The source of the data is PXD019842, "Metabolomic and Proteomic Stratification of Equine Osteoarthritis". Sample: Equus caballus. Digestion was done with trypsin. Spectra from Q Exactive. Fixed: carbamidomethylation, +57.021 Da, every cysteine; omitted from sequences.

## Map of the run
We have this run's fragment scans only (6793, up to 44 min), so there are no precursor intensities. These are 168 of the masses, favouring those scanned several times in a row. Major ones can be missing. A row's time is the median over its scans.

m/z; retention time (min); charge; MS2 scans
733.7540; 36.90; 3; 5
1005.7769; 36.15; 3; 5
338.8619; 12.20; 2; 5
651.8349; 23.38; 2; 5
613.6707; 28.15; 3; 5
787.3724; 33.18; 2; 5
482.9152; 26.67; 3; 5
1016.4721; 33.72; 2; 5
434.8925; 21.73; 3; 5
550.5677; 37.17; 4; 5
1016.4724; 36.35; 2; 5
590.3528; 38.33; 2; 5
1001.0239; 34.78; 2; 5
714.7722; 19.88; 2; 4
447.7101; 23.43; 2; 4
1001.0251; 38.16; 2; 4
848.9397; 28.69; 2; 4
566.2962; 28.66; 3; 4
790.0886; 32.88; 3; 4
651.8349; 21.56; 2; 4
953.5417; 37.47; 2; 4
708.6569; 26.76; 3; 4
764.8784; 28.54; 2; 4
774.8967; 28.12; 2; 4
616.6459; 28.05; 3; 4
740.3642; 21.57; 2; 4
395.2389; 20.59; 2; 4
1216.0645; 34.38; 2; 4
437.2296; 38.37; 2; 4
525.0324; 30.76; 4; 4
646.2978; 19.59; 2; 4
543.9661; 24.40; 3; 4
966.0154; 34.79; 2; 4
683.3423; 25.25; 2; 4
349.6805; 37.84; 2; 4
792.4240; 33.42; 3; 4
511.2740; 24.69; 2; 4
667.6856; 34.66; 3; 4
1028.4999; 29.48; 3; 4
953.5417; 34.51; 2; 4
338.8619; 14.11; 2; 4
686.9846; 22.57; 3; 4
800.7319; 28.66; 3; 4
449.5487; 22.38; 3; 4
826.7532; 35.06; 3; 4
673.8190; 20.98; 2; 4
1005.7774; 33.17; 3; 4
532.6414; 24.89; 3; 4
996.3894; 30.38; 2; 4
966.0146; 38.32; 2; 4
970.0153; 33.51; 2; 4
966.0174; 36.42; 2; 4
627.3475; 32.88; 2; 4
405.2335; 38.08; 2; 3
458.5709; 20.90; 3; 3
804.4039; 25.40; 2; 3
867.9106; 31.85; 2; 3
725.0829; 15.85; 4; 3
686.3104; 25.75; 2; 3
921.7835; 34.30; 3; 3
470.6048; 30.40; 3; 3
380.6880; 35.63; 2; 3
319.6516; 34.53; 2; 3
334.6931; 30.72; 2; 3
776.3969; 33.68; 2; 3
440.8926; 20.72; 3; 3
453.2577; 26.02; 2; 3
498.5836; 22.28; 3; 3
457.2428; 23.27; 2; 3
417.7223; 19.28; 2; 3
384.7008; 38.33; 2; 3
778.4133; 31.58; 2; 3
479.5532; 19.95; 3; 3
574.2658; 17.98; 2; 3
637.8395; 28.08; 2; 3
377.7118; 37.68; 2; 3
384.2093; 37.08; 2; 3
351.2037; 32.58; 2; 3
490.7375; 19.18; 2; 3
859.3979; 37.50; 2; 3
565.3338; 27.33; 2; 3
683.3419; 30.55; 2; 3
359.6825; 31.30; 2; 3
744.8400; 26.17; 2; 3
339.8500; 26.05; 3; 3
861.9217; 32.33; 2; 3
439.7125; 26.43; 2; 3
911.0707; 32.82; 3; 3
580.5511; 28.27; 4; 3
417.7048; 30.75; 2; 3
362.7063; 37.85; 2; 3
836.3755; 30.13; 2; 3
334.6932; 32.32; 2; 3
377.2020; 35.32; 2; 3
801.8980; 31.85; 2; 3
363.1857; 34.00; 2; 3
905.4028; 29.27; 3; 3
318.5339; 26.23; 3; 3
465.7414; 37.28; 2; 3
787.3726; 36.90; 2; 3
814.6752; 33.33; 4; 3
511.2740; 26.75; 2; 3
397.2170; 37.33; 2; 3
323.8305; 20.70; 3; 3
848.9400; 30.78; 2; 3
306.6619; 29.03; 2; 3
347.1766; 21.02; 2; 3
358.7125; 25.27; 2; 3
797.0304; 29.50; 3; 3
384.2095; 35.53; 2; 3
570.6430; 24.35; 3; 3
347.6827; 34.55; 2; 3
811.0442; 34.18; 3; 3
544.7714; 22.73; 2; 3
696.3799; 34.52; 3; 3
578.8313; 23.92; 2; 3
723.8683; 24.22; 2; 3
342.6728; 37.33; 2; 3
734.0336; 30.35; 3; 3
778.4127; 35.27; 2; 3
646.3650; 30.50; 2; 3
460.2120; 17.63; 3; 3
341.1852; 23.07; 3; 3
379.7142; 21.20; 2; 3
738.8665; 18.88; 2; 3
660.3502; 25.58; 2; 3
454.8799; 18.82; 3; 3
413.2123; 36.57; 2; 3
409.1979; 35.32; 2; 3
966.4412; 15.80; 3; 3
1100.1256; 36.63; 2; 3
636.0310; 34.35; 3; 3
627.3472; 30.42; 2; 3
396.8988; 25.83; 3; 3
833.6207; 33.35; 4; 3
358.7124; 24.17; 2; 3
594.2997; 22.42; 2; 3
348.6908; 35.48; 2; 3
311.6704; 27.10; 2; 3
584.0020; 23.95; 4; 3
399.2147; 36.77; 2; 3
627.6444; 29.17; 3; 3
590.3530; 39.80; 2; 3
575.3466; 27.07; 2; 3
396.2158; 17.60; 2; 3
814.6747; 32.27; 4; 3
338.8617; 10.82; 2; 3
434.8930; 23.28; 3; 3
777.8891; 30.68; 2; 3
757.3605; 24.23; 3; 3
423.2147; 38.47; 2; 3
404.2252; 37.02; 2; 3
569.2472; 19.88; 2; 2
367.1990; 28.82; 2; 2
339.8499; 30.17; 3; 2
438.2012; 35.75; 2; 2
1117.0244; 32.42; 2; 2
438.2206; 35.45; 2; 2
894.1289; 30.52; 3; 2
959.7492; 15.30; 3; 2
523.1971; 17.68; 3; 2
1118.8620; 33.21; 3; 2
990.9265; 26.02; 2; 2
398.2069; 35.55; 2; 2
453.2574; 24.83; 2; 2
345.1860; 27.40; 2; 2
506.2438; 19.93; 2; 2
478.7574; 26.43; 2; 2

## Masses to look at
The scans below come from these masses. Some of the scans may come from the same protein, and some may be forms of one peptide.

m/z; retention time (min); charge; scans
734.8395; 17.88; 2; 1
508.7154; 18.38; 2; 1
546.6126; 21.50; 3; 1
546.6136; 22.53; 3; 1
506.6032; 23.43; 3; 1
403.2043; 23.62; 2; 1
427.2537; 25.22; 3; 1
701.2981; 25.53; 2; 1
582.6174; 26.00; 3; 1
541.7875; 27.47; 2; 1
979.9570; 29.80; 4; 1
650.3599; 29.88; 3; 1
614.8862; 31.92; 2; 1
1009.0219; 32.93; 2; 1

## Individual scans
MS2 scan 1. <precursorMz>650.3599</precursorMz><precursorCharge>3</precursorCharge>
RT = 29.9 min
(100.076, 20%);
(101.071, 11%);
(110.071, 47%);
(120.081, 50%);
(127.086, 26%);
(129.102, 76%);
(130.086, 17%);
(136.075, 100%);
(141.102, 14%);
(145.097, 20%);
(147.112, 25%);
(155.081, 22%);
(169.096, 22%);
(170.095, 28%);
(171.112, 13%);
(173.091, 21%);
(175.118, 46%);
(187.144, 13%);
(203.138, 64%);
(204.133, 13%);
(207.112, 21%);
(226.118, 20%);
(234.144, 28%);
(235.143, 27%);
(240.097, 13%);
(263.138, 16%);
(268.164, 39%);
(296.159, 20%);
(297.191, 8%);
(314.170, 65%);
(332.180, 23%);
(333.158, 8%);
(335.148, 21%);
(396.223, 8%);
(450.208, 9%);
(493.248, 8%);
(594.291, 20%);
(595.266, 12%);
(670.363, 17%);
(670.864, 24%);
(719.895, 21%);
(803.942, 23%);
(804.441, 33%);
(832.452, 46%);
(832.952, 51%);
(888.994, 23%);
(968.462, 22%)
Possible sequences:
1) ATLGPAVQLLPWQRQDR (90%)
Assigned peaks:
832.952 → y14^2+ isotope
175.118 → y1
832.452 → y14^2+
268.164 → b3-H2O
804.441 → y13^2+ isotope
670.864 → y10^2+ isotope
888.994 → y15^2+
803.942 → y13^2+
155.081 → b2-H2O
968.462 → y7-NH3
173.091 → b2
719.895 → y11^2+
226.118 → int(GPA)
145.097 → a2
670.363 → y10^2+
101.071 → immonium Q
396.223 → int(PAVQ)
493.248 → y7^2+

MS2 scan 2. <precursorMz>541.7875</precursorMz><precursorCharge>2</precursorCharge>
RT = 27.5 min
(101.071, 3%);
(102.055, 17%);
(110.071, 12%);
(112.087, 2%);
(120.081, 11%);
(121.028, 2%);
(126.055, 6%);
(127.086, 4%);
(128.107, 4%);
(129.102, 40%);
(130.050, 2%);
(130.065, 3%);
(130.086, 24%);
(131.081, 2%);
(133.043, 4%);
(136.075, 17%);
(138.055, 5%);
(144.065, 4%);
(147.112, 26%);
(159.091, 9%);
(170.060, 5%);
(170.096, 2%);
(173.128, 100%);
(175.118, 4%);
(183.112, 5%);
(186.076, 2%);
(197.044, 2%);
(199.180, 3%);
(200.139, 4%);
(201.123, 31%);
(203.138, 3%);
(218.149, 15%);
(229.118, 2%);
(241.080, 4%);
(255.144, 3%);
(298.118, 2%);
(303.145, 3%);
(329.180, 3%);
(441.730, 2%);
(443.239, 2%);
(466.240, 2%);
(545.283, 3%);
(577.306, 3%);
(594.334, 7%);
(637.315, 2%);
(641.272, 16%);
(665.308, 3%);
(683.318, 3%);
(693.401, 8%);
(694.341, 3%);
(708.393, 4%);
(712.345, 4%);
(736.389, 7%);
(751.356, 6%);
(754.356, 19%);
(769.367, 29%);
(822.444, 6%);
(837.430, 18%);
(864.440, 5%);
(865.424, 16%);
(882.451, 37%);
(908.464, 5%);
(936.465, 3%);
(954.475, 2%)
Possible sequences:
1) SLLGTLEEAK plus a sodium ion in place of a proton (+21.982 Da), site not determined (90%)
Assigned peaks:
173.128 → a2
129.102 → y1-H2O
882.451 → y8
201.123 → b2
769.367 → y7
147.112 → y1
130.086 → y1-NH3
837.430 → a8
102.055 → immonium E
865.424 → b8
218.149 → y2
751.356 → y7-H2O
864.440 → y8-H2O
908.464 → a9
183.112 → b2-H2O
712.345 → y6
200.139 → y2-H2O
694.341 → y6-H2O
936.465 → b9
441.730 → y8^2+

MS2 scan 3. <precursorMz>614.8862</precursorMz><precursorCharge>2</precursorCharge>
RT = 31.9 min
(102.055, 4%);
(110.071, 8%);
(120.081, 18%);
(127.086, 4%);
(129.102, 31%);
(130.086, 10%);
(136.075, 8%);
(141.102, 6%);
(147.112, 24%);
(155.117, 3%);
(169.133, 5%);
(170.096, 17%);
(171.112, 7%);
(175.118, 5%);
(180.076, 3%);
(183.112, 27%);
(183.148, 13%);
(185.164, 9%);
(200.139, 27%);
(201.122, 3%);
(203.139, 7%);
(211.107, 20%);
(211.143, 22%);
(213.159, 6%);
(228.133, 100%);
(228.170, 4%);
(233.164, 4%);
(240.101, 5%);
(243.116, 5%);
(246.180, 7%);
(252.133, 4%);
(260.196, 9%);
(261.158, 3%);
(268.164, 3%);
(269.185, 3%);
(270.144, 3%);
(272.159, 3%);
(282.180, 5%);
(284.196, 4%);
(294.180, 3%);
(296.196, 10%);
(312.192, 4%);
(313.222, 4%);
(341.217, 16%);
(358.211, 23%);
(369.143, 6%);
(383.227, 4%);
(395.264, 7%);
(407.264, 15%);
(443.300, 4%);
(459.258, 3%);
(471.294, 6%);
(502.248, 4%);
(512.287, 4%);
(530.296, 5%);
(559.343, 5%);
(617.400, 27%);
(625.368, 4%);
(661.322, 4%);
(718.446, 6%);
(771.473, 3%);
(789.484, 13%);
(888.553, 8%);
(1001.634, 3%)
Possible sequences:
1) LNLVATPLFLK (99%)
Assigned peaks:
228.133 → b2
129.102 → y1-H2O
200.139 → a2
617.400 → y5
147.112 → y1
358.211 → int(PLF)
211.143 → int(PL)
211.107 → b2-NH3
120.081 → immonium F
341.217 → b3
407.264 → y3
789.484 → y7
183.148 → int(PL-CO)
130.086 → y1-NH3
260.196 → y2
185.164 → int(LV-CO)
888.553 → y8
171.112 → int(VA)
718.446 → y6
471.294 → int(PLFL)
213.159 → int(LV)
313.222 → a3
312.192 → int(TPL)
252.133 → int(ATP-H2O)
284.196 → int(LVA)
233.164 → int(LF-CO)
383.227 → int(ATPL)
270.144 → int(ATP)
459.258 → int(TPLF)
771.473 → y7-H2O
294.180 → int(TPL-H2O)
1001.634 → y9
272.159 → int(VAT)
261.158 → int(LF)

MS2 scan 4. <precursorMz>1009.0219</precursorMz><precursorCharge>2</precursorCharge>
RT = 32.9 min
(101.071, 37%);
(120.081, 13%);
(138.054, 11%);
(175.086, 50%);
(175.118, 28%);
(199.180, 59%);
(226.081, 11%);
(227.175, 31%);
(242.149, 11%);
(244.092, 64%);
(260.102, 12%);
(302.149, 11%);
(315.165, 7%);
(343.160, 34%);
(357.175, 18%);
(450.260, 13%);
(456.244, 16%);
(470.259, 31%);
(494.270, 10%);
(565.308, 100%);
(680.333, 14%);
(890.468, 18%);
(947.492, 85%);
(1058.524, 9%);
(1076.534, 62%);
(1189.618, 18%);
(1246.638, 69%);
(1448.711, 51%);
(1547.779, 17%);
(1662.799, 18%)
Possible sequences:
1) LIQDVW[Oxidation]GIEGPIDAAFTR (90%)
Assigned peaks:
565.308 → y5
947.492 → y9
1246.638 → y12
244.092 → int(QD)
1076.534 → y10
199.180 → a2
1448.711 → y13
101.071 → immonium Q
343.160 → int(QDV)
227.175 → b2
470.259 → b4
175.118 → y1
357.175 → int(IQD)
890.468 → y8
1189.618 → y11
1662.799 → y15
1547.779 → y14
456.244 → int(IQDV)
680.333 → y6
120.081 → immonium F
260.102 → int(W[Oxidation]G)
302.149 → int(VW[Oxidation])
242.149 → int(IQ)
494.270 → y4
1058.524 → y10-H2O

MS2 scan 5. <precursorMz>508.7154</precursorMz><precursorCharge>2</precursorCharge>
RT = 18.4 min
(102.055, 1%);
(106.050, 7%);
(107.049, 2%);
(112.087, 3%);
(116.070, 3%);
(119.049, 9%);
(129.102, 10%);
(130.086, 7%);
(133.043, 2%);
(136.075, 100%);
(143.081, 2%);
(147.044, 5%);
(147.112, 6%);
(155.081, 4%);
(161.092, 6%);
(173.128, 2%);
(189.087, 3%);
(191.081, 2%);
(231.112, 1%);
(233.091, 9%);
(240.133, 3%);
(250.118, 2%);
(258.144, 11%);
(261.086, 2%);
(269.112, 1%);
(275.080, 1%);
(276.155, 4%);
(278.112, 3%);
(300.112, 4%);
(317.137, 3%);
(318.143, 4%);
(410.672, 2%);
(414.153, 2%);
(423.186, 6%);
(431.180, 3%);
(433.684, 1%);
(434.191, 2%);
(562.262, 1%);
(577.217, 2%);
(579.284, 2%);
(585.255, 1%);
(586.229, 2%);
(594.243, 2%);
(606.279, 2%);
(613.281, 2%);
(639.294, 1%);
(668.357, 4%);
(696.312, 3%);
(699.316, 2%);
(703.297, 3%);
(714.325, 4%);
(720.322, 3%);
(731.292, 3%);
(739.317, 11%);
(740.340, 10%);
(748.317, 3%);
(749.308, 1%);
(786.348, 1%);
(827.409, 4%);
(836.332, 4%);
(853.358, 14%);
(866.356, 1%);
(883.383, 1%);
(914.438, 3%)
Possible sequences:
1) YNCRPGYS (99%)
Assigned peaks:
136.075 → immonium Y
853.358 → y7
739.317 → y6
106.050 → y1
423.186 → y4
155.081 → int(PG)
318.143 → int(PGY)
836.332 → y7-NH3
112.087 → immonium R-NH3
748.317 → b6
720.322 → a6
317.137 → int(CR)
431.180 → int(NCR)
278.112 → b2
731.292 → b6-NH3
579.284 → y5
133.043 → immonium C(cam)
261.086 → b2-NH3
594.243 → b4
250.118 → a2
577.217 → b4-NH3
269.112 → y2
275.080 → int(NC)
562.262 → y5-NH3

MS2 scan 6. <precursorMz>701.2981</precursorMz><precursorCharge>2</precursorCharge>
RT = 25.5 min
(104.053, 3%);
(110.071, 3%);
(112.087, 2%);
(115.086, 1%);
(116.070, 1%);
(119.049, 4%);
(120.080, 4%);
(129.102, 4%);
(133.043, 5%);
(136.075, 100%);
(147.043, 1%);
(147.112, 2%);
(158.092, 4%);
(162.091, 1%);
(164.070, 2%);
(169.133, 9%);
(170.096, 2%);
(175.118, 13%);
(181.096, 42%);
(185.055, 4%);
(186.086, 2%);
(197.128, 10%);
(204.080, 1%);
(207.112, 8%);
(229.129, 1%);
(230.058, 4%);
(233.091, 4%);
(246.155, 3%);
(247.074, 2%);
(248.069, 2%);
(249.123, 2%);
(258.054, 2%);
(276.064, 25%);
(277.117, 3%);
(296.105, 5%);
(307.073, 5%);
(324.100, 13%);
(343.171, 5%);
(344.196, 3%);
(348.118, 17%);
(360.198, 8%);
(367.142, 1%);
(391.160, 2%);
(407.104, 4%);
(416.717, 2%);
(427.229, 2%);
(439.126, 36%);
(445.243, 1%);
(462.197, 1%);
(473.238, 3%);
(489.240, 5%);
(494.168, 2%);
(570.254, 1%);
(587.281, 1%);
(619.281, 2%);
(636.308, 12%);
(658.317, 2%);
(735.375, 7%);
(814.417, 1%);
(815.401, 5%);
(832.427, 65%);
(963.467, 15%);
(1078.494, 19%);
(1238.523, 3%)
Possible sequences:
1) YCDMPVFENAR (99%)
Assigned peaks:
136.075 → immonium Y
832.427 → y7
439.126 → b3
276.064 → int(CD)
1078.494 → y9
963.467 → y8
175.118 → y1
324.100 → b2
636.308 → y5
197.128 → int(PV)
169.133 → int(PV-CO)
360.198 → y3
735.375 → y6
489.240 → y4
133.043 → immonium C(cam)
296.105 → a2
815.401 → y7-NH3
343.171 → y3-NH3
407.104 → int(CDM)
158.092 → y1-NH3
120.080 → immonium F
1238.523 → y10
473.238 → int(PVFE)
344.196 → int(PVF)
246.155 → y2
277.117 → int(FE)
104.053 → immonium M
248.069 → int(CD-CO)
391.160 → int(FEN)
112.087 → immonium R-NH3
416.717 → y7^2+
619.281 → y5-NH3
247.074 → int(DM)
186.086 → int(NA)
658.317 → int(PVFENA)
249.123 → int(FE-CO)
229.129 → y2-NH3
814.417 → y7-H2O
587.281 → int(PVFEN)
462.197 → int(FENA)

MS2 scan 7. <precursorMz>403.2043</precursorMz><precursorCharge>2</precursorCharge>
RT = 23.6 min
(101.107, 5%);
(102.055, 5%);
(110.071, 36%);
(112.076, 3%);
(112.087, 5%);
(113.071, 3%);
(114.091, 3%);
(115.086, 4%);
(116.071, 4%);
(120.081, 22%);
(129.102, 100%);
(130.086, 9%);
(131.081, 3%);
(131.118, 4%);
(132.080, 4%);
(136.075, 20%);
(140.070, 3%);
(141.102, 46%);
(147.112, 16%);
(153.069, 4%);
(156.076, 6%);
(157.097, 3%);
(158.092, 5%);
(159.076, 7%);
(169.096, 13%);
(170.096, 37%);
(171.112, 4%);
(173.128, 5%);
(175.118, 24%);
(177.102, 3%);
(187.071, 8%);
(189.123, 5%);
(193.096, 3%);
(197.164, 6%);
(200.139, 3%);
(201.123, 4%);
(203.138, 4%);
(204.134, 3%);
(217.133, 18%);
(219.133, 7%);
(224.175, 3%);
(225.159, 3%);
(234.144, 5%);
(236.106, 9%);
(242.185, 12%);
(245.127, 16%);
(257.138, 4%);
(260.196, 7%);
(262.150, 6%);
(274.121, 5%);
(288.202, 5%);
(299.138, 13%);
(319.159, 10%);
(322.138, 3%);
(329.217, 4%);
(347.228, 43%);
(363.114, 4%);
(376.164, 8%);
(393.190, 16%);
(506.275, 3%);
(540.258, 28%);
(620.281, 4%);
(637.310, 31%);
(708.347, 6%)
Possible sequences:
1) PAPFMSR (99%)
Assigned peaks:
141.102 → a2
637.310 → y5
540.258 → y4
175.118 → y1
120.081 → immonium F
393.190 → y3
169.096 → b2
319.159 → y5^2+
376.164 → y3-NH3
708.347 → y6
262.150 → y2
158.092 → y1-NH3
112.087 → immonium R-NH3
620.281 → y5-NH3

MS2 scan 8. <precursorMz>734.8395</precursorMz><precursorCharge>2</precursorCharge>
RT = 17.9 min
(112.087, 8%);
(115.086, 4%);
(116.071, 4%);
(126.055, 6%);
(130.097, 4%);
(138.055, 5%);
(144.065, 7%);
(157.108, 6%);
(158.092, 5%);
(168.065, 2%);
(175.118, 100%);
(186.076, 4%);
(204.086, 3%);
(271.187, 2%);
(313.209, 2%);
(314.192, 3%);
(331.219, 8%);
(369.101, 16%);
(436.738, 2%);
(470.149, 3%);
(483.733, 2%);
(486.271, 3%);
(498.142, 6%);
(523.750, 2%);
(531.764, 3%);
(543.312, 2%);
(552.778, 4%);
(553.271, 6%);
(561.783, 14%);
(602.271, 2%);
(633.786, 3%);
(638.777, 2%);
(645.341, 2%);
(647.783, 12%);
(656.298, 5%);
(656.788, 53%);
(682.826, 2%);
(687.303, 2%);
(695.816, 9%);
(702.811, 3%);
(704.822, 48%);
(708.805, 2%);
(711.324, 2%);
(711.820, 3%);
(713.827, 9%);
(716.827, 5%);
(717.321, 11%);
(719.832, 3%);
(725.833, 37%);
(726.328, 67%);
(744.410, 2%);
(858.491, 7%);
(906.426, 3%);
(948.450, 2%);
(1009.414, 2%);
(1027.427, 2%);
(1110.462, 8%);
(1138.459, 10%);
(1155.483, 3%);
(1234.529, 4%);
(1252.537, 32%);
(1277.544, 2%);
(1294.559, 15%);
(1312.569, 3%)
Possible sequences:
1) SGSDEVQVGQERR and a sodium ion in place of a proton (+21.982 Da), position not fixed by the fragments (90%)
Assigned peaks:
175.118 → y1
726.328 → precursor-NH3^2+
725.833 → precursor-H2O^2+
369.101 → b4
1294.559 → b12
647.783 → b12^2+
1138.459 → b11
112.087 → immonium R-NH3
1110.462 → a11
331.219 → y2
498.142 → b5
157.108 → y1-H2O
158.092 → y1-NH3
470.149 → a5
486.271 → y8^2+
314.192 → y2-NH3
1277.544 → b12-NH3
313.209 → y2-H2O
744.410 → y6
436.738 → y7^2+
638.777 → b12-H2O^2+
645.341 → y5
1009.414 → b10

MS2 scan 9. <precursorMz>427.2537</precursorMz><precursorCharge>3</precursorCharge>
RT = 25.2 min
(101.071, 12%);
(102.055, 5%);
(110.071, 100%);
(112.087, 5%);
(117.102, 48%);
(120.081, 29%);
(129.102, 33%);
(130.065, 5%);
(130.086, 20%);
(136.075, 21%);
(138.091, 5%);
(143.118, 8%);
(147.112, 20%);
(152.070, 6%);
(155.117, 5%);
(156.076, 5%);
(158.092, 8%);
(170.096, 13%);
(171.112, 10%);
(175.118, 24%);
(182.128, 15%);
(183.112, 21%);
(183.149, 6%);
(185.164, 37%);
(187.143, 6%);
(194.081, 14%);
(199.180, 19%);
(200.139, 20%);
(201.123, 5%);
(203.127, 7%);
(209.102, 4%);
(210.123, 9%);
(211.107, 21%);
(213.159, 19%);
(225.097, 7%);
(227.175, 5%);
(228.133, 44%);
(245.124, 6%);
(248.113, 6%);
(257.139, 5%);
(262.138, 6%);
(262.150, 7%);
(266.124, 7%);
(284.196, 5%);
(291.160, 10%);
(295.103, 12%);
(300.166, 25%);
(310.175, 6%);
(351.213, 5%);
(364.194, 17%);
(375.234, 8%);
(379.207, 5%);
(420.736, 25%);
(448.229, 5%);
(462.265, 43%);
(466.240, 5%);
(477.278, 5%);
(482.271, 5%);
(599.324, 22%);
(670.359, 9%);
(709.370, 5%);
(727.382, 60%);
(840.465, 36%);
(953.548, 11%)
Possible sequences:
1) VQVLLGAHSLSR (99%)
Assigned peaks:
110.071 → immonium H
727.382 → y7
228.133 → b2
462.265 → y4
185.164 → int(VL-CO)
840.465 → y8
300.166 → y5^2+
420.736 → y8^2+
175.118 → y1
599.324 → y5
183.112 → int(SL-H2O)
211.107 → b2-NH3
200.139 → a2
213.159 → int(VL)
199.180 → int(LL-CO)
364.194 → y7^2+
101.071 → immonium Q
953.548 → y9
171.112 → int(LG)
291.160 → y5-H2O^2+
670.359 → y6
210.123 → b2-H2O
375.234 → y3
143.118 → int(LG-CO)
158.092 → y1-NH3
225.097 → int(HS)
262.150 → y2
266.124 → int(GAH)
245.124 → y2-NH3
310.175 → b3-NH3
227.175 → int(LL)
709.370 → y7-H2O
284.196 → int(LLG)
112.087 → immonium R-NH3
379.207 → int(LGAH)
477.278 → y9^2+
201.123 → int(SL)
209.102 → int(AH)

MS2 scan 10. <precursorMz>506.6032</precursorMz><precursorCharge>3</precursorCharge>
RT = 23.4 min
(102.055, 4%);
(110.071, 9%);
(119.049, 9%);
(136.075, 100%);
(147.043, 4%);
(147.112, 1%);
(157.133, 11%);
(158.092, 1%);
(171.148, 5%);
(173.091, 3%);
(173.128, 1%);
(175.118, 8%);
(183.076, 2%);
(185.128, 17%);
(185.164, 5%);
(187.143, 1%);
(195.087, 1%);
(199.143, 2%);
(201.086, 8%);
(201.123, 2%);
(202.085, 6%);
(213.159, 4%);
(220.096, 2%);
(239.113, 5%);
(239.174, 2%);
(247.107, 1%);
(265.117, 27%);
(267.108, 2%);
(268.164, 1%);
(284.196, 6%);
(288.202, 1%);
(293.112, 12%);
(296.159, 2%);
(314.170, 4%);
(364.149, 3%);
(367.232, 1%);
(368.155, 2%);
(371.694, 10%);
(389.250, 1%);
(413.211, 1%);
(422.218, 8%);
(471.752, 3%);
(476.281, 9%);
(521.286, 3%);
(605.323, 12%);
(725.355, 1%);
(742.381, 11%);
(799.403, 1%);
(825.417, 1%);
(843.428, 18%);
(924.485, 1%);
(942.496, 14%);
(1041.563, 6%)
Possible sequences:
1) YEALVVTHESTIR (99%)
Assigned peaks:
136.075 → immonium Y
265.117 → a2
843.428 → y7
185.128 → int(AL)
942.496 → y8
293.112 → b2
605.323 → y5
157.133 → int(AL-CO)
742.381 → y6
371.694 → y6^2+
110.071 → immonium H
476.281 → y4
422.218 → y7^2+
175.118 → y1
201.086 → int(EA)
284.196 → int(ALV)
1041.563 → y9
239.113 → int(TH)
171.148 → int(VV-CO)
185.164 → int(LV-CO)
102.055 → immonium E
314.170 → int(EAL)
213.159 → int(LV)
173.091 → int(EA-CO)
364.149 → b3
521.286 → y9^2+
471.752 → y8^2+
267.108 → int(HE)
199.143 → int(VV)
368.155 → int(THE)
296.159 → int(EAL-H2O)
183.076 → int(EA-H2O)
201.123 → int(VT)
413.211 → y7-H2O^2+
288.202 → y2
173.128 → int(VT-CO)
825.417 → y7-H2O
924.485 → y8-H2O
158.092 → y1-NH3
725.355 → y6-NH3
389.250 → y3

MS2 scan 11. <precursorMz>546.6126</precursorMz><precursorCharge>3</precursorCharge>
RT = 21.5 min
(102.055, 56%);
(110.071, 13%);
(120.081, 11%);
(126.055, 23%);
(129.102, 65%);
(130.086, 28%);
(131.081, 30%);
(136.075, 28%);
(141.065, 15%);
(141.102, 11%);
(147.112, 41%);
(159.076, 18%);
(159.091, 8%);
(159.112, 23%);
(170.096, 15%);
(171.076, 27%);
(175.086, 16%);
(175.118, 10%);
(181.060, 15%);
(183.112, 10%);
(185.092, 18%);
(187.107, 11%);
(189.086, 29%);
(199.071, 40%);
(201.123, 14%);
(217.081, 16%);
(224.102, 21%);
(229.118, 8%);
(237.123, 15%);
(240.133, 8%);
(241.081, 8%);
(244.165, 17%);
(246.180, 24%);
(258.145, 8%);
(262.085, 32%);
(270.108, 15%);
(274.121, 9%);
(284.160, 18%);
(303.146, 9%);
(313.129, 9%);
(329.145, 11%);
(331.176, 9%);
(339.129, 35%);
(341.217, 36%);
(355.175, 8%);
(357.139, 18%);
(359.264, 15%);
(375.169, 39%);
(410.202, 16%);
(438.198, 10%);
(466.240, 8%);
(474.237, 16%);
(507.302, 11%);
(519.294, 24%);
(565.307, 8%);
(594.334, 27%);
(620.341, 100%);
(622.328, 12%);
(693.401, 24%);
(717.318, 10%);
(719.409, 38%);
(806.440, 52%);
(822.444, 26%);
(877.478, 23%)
Possible sequences:
1) KW[Oxidation]QEEVEVYRQK (60%)
Assigned peaks:
129.102 → y1-H2O
102.055 → immonium E
147.112 → y1
130.086 → y1-NH3
136.075 → immonium Y
594.334 → y4
822.444 → y6
693.401 → y5
717.318 → b5
331.176 → b2
159.091 → immonium W
258.145 → y2-NH3

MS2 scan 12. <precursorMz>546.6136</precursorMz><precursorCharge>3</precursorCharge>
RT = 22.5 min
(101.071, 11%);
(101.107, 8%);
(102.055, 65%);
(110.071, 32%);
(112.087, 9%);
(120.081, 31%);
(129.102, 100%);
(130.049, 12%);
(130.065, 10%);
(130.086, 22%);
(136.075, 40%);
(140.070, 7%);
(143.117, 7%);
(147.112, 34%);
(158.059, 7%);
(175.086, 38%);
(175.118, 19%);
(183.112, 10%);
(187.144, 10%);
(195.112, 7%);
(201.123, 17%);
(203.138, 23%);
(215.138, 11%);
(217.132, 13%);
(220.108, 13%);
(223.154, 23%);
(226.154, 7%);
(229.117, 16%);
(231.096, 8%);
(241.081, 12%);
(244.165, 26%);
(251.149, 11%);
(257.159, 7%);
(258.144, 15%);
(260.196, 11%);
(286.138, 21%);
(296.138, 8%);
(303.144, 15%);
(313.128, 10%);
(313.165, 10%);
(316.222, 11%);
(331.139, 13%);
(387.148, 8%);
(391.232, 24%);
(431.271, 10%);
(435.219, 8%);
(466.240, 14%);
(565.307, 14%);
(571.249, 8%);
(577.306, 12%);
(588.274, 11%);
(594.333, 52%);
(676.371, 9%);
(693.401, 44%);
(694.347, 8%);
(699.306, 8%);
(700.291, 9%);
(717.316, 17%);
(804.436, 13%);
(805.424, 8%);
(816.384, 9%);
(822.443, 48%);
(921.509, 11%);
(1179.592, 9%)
Possible sequences:
1) KW[Oxidation]QEEVEVYRQK (75%)
Assigned peaks:
129.102 → y1-H2O
102.055 → immonium E
594.333 → y4
822.443 → y6
693.401 → y5
136.075 → immonium Y
147.112 → y1
130.086 → y1-NH3
717.316 → b5
258.144 → y2-NH3
804.436 → y6-H2O
577.306 → y4-NH3
588.274 → b4
921.509 → y7
101.071 → immonium Q
431.271 → y3
313.165 → b2-H2O
700.291 → b5-NH3
1179.592 → y9
816.384 → b6
112.087 → immonium R-NH3
676.371 → y5-NH3
387.148 → int(QEE)
101.107 → a1
805.424 → y6-NH3
571.249 → b4-NH3
699.306 → b5-H2O
257.159 → y2-H2O

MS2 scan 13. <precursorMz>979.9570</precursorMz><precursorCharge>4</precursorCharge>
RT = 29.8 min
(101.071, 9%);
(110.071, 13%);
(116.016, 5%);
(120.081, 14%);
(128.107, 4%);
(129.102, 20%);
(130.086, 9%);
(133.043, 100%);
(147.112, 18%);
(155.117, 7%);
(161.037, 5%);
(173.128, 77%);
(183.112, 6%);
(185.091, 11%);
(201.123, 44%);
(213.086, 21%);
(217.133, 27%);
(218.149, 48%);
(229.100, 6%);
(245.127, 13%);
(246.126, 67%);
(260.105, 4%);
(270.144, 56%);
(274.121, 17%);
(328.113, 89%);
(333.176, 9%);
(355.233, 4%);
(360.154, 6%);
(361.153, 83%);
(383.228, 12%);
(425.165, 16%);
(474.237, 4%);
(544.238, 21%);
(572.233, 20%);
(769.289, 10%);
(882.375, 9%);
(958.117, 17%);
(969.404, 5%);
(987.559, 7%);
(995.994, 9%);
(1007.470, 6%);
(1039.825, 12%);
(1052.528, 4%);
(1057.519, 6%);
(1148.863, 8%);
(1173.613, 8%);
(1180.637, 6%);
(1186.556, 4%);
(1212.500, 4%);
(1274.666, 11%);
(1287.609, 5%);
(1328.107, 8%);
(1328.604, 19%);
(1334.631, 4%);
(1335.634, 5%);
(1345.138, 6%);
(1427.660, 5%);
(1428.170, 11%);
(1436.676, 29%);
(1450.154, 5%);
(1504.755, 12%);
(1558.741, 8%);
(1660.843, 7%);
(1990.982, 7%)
Possible sequences:
1) TVCLPDDPFPSGTECHISGWGVTETGEGSRQLLDAK (90%)
Assigned peaks:
133.043 → immonium C(cam)
328.113 → int(PDD)
361.153 → b3
173.128 → a2
246.126 → int(CL-CO)
218.149 → y2
201.123 → b2
1436.676 → y27^2+
217.133 → int(PF-CO)
213.086 → int(PD)
572.233 → int(PDDPF)
129.102 → y1-H2O
147.112 → y1
274.121 → int(CL)
958.117 → y27^3+
425.165 → int(PDDP)
120.081 → immonium F
245.127 → int(PF)
110.071 → immonium H
1504.755 → y14
1428.170 → y27-NH3^2+
185.091 → int(PS)
1274.666 → y12
101.071 → immonium Q
333.176 → y3
130.086 → y1-NH3
995.994 → y19^2+
1173.613 → y11
1558.741 → y29^2+
1660.843 → y16
1990.982 → y19
987.559 → y9
360.154 → int(DPF)
183.112 → b2-H2O
1427.660 → y27-H2O^2+
1335.634 → y25-H2O^2+
1052.528 → y20^2+
474.237 → b4
260.105 → int(VC)
355.233 → int(QLL)

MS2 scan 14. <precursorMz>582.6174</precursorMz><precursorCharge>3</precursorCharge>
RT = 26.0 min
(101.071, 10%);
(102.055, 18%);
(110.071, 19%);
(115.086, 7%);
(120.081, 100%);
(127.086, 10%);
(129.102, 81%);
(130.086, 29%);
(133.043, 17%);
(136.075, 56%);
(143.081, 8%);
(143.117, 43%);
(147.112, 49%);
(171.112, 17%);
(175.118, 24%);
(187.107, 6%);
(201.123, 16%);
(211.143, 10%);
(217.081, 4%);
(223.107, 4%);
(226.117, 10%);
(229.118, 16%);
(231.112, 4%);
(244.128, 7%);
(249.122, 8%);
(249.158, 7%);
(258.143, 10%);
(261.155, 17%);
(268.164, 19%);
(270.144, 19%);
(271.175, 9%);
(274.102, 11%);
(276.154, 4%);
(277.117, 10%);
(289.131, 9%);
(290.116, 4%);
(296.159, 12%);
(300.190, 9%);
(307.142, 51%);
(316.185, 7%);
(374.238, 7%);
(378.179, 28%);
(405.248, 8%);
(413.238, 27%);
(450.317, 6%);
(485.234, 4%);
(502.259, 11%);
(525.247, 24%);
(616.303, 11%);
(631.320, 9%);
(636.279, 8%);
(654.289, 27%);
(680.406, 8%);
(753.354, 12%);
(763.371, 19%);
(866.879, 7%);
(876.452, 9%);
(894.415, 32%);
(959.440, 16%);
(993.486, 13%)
Possible sequences:
1) KLYSETGDVVEFACK (99%)
Assigned peaks:
120.081 → immonium F
129.102 → y1-H2O
136.075 → immonium Y
307.142 → y2
147.112 → y1
894.415 → b8
130.086 → y1-NH3
378.179 → y3
654.289 → y5
525.247 → y4
102.055 → immonium E
133.043 → immonium C(cam)
229.118 → int(VE)
201.123 → int(VE-CO)
993.486 → b9
753.354 → y6
274.102 → int(TGD)
277.117 → int(EF)
289.131 → y2-H2O
405.248 → b3
249.122 → int(EF-CO)
636.279 → y5-H2O
290.116 → y2-NH3
217.081 → int(SE)

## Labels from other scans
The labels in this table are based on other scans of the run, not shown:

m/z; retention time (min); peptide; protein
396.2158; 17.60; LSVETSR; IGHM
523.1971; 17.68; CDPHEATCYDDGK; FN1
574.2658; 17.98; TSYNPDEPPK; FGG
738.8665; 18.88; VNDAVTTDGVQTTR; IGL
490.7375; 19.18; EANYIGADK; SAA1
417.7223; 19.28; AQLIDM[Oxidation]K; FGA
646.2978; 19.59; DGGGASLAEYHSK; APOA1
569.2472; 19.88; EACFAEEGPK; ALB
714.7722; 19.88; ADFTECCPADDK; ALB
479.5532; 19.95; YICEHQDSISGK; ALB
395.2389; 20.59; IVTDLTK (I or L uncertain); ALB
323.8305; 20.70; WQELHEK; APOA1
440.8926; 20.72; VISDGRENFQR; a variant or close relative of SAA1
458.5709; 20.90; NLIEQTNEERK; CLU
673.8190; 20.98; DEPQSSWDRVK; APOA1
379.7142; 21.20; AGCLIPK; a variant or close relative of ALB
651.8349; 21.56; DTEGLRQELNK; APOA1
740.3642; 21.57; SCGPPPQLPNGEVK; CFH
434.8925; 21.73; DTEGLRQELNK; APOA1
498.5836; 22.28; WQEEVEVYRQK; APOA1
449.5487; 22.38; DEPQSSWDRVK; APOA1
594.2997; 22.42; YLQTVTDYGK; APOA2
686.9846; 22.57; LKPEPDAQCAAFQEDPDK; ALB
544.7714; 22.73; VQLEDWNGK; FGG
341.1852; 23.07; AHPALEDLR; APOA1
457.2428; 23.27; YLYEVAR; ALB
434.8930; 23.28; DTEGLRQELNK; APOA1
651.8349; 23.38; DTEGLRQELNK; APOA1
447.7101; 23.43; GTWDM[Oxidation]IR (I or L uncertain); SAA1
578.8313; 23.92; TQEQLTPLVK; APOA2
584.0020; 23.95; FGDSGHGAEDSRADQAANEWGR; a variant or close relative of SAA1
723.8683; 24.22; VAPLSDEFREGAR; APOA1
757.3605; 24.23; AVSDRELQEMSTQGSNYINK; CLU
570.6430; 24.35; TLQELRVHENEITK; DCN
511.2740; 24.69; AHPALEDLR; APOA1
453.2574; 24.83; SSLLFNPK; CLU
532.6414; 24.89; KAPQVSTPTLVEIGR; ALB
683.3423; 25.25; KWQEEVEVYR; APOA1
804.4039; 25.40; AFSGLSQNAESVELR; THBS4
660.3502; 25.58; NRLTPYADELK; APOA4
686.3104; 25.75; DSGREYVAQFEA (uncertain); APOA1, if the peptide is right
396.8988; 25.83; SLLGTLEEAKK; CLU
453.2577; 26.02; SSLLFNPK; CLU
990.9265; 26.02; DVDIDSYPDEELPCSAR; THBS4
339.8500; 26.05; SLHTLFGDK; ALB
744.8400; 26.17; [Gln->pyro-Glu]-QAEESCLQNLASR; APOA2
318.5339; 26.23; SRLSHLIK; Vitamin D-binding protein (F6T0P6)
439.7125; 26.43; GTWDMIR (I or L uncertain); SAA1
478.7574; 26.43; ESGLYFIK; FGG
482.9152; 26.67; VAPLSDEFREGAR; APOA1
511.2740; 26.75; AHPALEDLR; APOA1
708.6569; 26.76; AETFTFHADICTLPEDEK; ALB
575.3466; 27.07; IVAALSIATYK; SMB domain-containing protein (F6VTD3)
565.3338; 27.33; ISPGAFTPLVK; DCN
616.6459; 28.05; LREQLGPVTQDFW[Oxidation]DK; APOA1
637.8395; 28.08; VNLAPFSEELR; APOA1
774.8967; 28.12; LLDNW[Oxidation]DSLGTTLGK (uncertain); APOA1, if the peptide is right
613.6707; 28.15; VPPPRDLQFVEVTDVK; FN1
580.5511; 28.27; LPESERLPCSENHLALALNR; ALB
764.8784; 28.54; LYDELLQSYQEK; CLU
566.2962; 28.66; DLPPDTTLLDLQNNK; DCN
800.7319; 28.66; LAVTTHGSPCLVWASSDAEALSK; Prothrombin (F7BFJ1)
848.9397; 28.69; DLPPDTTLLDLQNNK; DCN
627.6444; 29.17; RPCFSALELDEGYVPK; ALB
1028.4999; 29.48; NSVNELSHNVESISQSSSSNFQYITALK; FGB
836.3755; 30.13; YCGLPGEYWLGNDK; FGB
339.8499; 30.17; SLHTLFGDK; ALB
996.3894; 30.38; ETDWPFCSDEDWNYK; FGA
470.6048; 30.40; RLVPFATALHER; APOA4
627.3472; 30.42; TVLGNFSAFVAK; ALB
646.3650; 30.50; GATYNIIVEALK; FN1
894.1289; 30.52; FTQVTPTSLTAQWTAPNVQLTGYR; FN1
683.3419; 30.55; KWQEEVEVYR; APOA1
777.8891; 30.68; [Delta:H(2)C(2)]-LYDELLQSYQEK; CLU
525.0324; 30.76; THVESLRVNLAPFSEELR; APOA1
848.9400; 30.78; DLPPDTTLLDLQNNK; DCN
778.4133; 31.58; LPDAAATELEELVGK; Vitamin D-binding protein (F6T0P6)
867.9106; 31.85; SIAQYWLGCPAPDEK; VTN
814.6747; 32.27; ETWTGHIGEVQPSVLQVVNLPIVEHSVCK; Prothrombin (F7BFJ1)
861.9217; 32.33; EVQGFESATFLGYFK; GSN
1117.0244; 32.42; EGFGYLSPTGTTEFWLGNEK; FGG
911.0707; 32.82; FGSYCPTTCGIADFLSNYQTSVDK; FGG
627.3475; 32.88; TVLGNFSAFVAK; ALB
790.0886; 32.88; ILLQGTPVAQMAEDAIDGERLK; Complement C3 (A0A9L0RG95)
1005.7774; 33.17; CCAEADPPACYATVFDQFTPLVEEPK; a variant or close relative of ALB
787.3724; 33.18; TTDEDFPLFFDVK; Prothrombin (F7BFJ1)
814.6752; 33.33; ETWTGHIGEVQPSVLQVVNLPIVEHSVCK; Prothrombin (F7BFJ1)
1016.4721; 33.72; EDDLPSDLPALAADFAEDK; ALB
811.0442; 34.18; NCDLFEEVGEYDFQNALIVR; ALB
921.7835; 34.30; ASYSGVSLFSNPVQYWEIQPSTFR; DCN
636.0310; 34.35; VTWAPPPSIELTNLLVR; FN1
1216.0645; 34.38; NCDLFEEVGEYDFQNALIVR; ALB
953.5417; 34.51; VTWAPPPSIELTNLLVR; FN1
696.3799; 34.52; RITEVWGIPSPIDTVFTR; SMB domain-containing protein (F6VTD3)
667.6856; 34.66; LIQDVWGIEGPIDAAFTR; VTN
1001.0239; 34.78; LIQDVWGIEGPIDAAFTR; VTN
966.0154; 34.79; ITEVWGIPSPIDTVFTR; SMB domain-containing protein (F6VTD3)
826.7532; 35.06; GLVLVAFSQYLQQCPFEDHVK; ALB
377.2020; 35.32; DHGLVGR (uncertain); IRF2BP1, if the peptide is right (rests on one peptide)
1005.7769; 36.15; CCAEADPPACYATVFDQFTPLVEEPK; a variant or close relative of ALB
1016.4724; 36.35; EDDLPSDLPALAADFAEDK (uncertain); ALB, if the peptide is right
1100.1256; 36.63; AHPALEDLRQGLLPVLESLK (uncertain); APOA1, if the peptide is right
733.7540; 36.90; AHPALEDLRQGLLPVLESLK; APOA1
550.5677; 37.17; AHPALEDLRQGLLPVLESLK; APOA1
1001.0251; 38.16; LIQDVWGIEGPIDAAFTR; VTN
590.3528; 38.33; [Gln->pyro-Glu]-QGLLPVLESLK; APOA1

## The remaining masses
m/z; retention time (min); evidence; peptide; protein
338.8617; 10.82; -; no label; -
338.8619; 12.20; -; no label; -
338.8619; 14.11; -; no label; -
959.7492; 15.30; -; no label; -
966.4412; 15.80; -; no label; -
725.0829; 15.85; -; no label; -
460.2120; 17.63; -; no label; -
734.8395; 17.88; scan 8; SGSDEVQVGQERR plus a sodium ion in place of a proton (+21.982 Da), site not determined; Complement C3 (A0A9L0RG95)
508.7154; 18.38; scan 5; YNCRPGYS; C4BPA
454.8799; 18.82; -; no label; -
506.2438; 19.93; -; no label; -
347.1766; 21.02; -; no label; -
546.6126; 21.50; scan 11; KW[Oxidation]QEEVEVYRQK (uncertain); APOA1, if the peptide is right
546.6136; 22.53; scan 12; KW[Oxidation]QEEVEVYRQK (uncertain); APOA1, if the peptide is right
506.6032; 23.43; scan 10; YEALVVTHESTIR; FGG
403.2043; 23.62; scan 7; PAPFMSR; ECM1
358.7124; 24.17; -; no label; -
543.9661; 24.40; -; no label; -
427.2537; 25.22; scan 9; VQVLLGAHSLSR; Complement factor D (A0A3Q2LBP6)
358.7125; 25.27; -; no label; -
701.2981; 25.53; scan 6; YCDMPVFENAR; CFH
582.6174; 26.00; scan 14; KLYSETGDVVEFACK; CFH
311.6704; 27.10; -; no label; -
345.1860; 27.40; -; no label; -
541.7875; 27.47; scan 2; SLLGTLEEAK, carrying a sodium ion in place of a proton (+21.982 Da) at an undetermined site; CLU
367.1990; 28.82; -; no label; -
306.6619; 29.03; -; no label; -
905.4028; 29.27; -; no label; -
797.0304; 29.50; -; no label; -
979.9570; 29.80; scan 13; TVCLPDDPFPSGTECHISGWGVTETGEGSRQLLDAK; HABP2
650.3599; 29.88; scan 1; ATLGPAVQLLPWQRQDR; Complement factor D (A0A3Q2LBP6)
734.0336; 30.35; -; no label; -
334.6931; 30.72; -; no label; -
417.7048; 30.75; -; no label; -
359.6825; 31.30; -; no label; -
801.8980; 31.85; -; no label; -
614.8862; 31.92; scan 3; LNLVATPLFLK; Complement C5 (A0A9L0RMF3)
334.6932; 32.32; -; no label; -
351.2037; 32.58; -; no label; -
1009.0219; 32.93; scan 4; LIQDVW[Oxidation]GIEGPIDAAFTR; VTN
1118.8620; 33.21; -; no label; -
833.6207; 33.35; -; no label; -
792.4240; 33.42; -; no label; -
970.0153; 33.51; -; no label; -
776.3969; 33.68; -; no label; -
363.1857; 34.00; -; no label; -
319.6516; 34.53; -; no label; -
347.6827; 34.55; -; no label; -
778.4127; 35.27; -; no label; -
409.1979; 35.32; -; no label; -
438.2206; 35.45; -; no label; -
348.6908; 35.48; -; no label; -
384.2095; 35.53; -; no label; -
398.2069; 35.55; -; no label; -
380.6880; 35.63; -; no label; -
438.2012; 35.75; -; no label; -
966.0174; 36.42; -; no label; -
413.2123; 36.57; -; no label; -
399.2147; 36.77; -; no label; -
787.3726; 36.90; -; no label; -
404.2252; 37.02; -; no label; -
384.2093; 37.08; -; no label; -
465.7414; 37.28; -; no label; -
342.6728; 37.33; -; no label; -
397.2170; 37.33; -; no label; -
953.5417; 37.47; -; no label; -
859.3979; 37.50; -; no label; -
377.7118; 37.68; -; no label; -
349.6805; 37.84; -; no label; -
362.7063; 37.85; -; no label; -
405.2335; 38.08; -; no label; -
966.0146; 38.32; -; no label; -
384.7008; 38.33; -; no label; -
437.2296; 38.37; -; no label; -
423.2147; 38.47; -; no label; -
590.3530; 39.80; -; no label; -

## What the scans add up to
- Scans 1 and 9: 2 peptides of Complement factor D (A0A3Q2LBP6). These scans cover residues 236-247 and 284-300 of its 419 residues.
- Scans 6 and 14: 2 peptides of Complement factor H (CFH, F7E3H8). These scans cover residues 516-526 and 1143-1157 of its 1192 residues.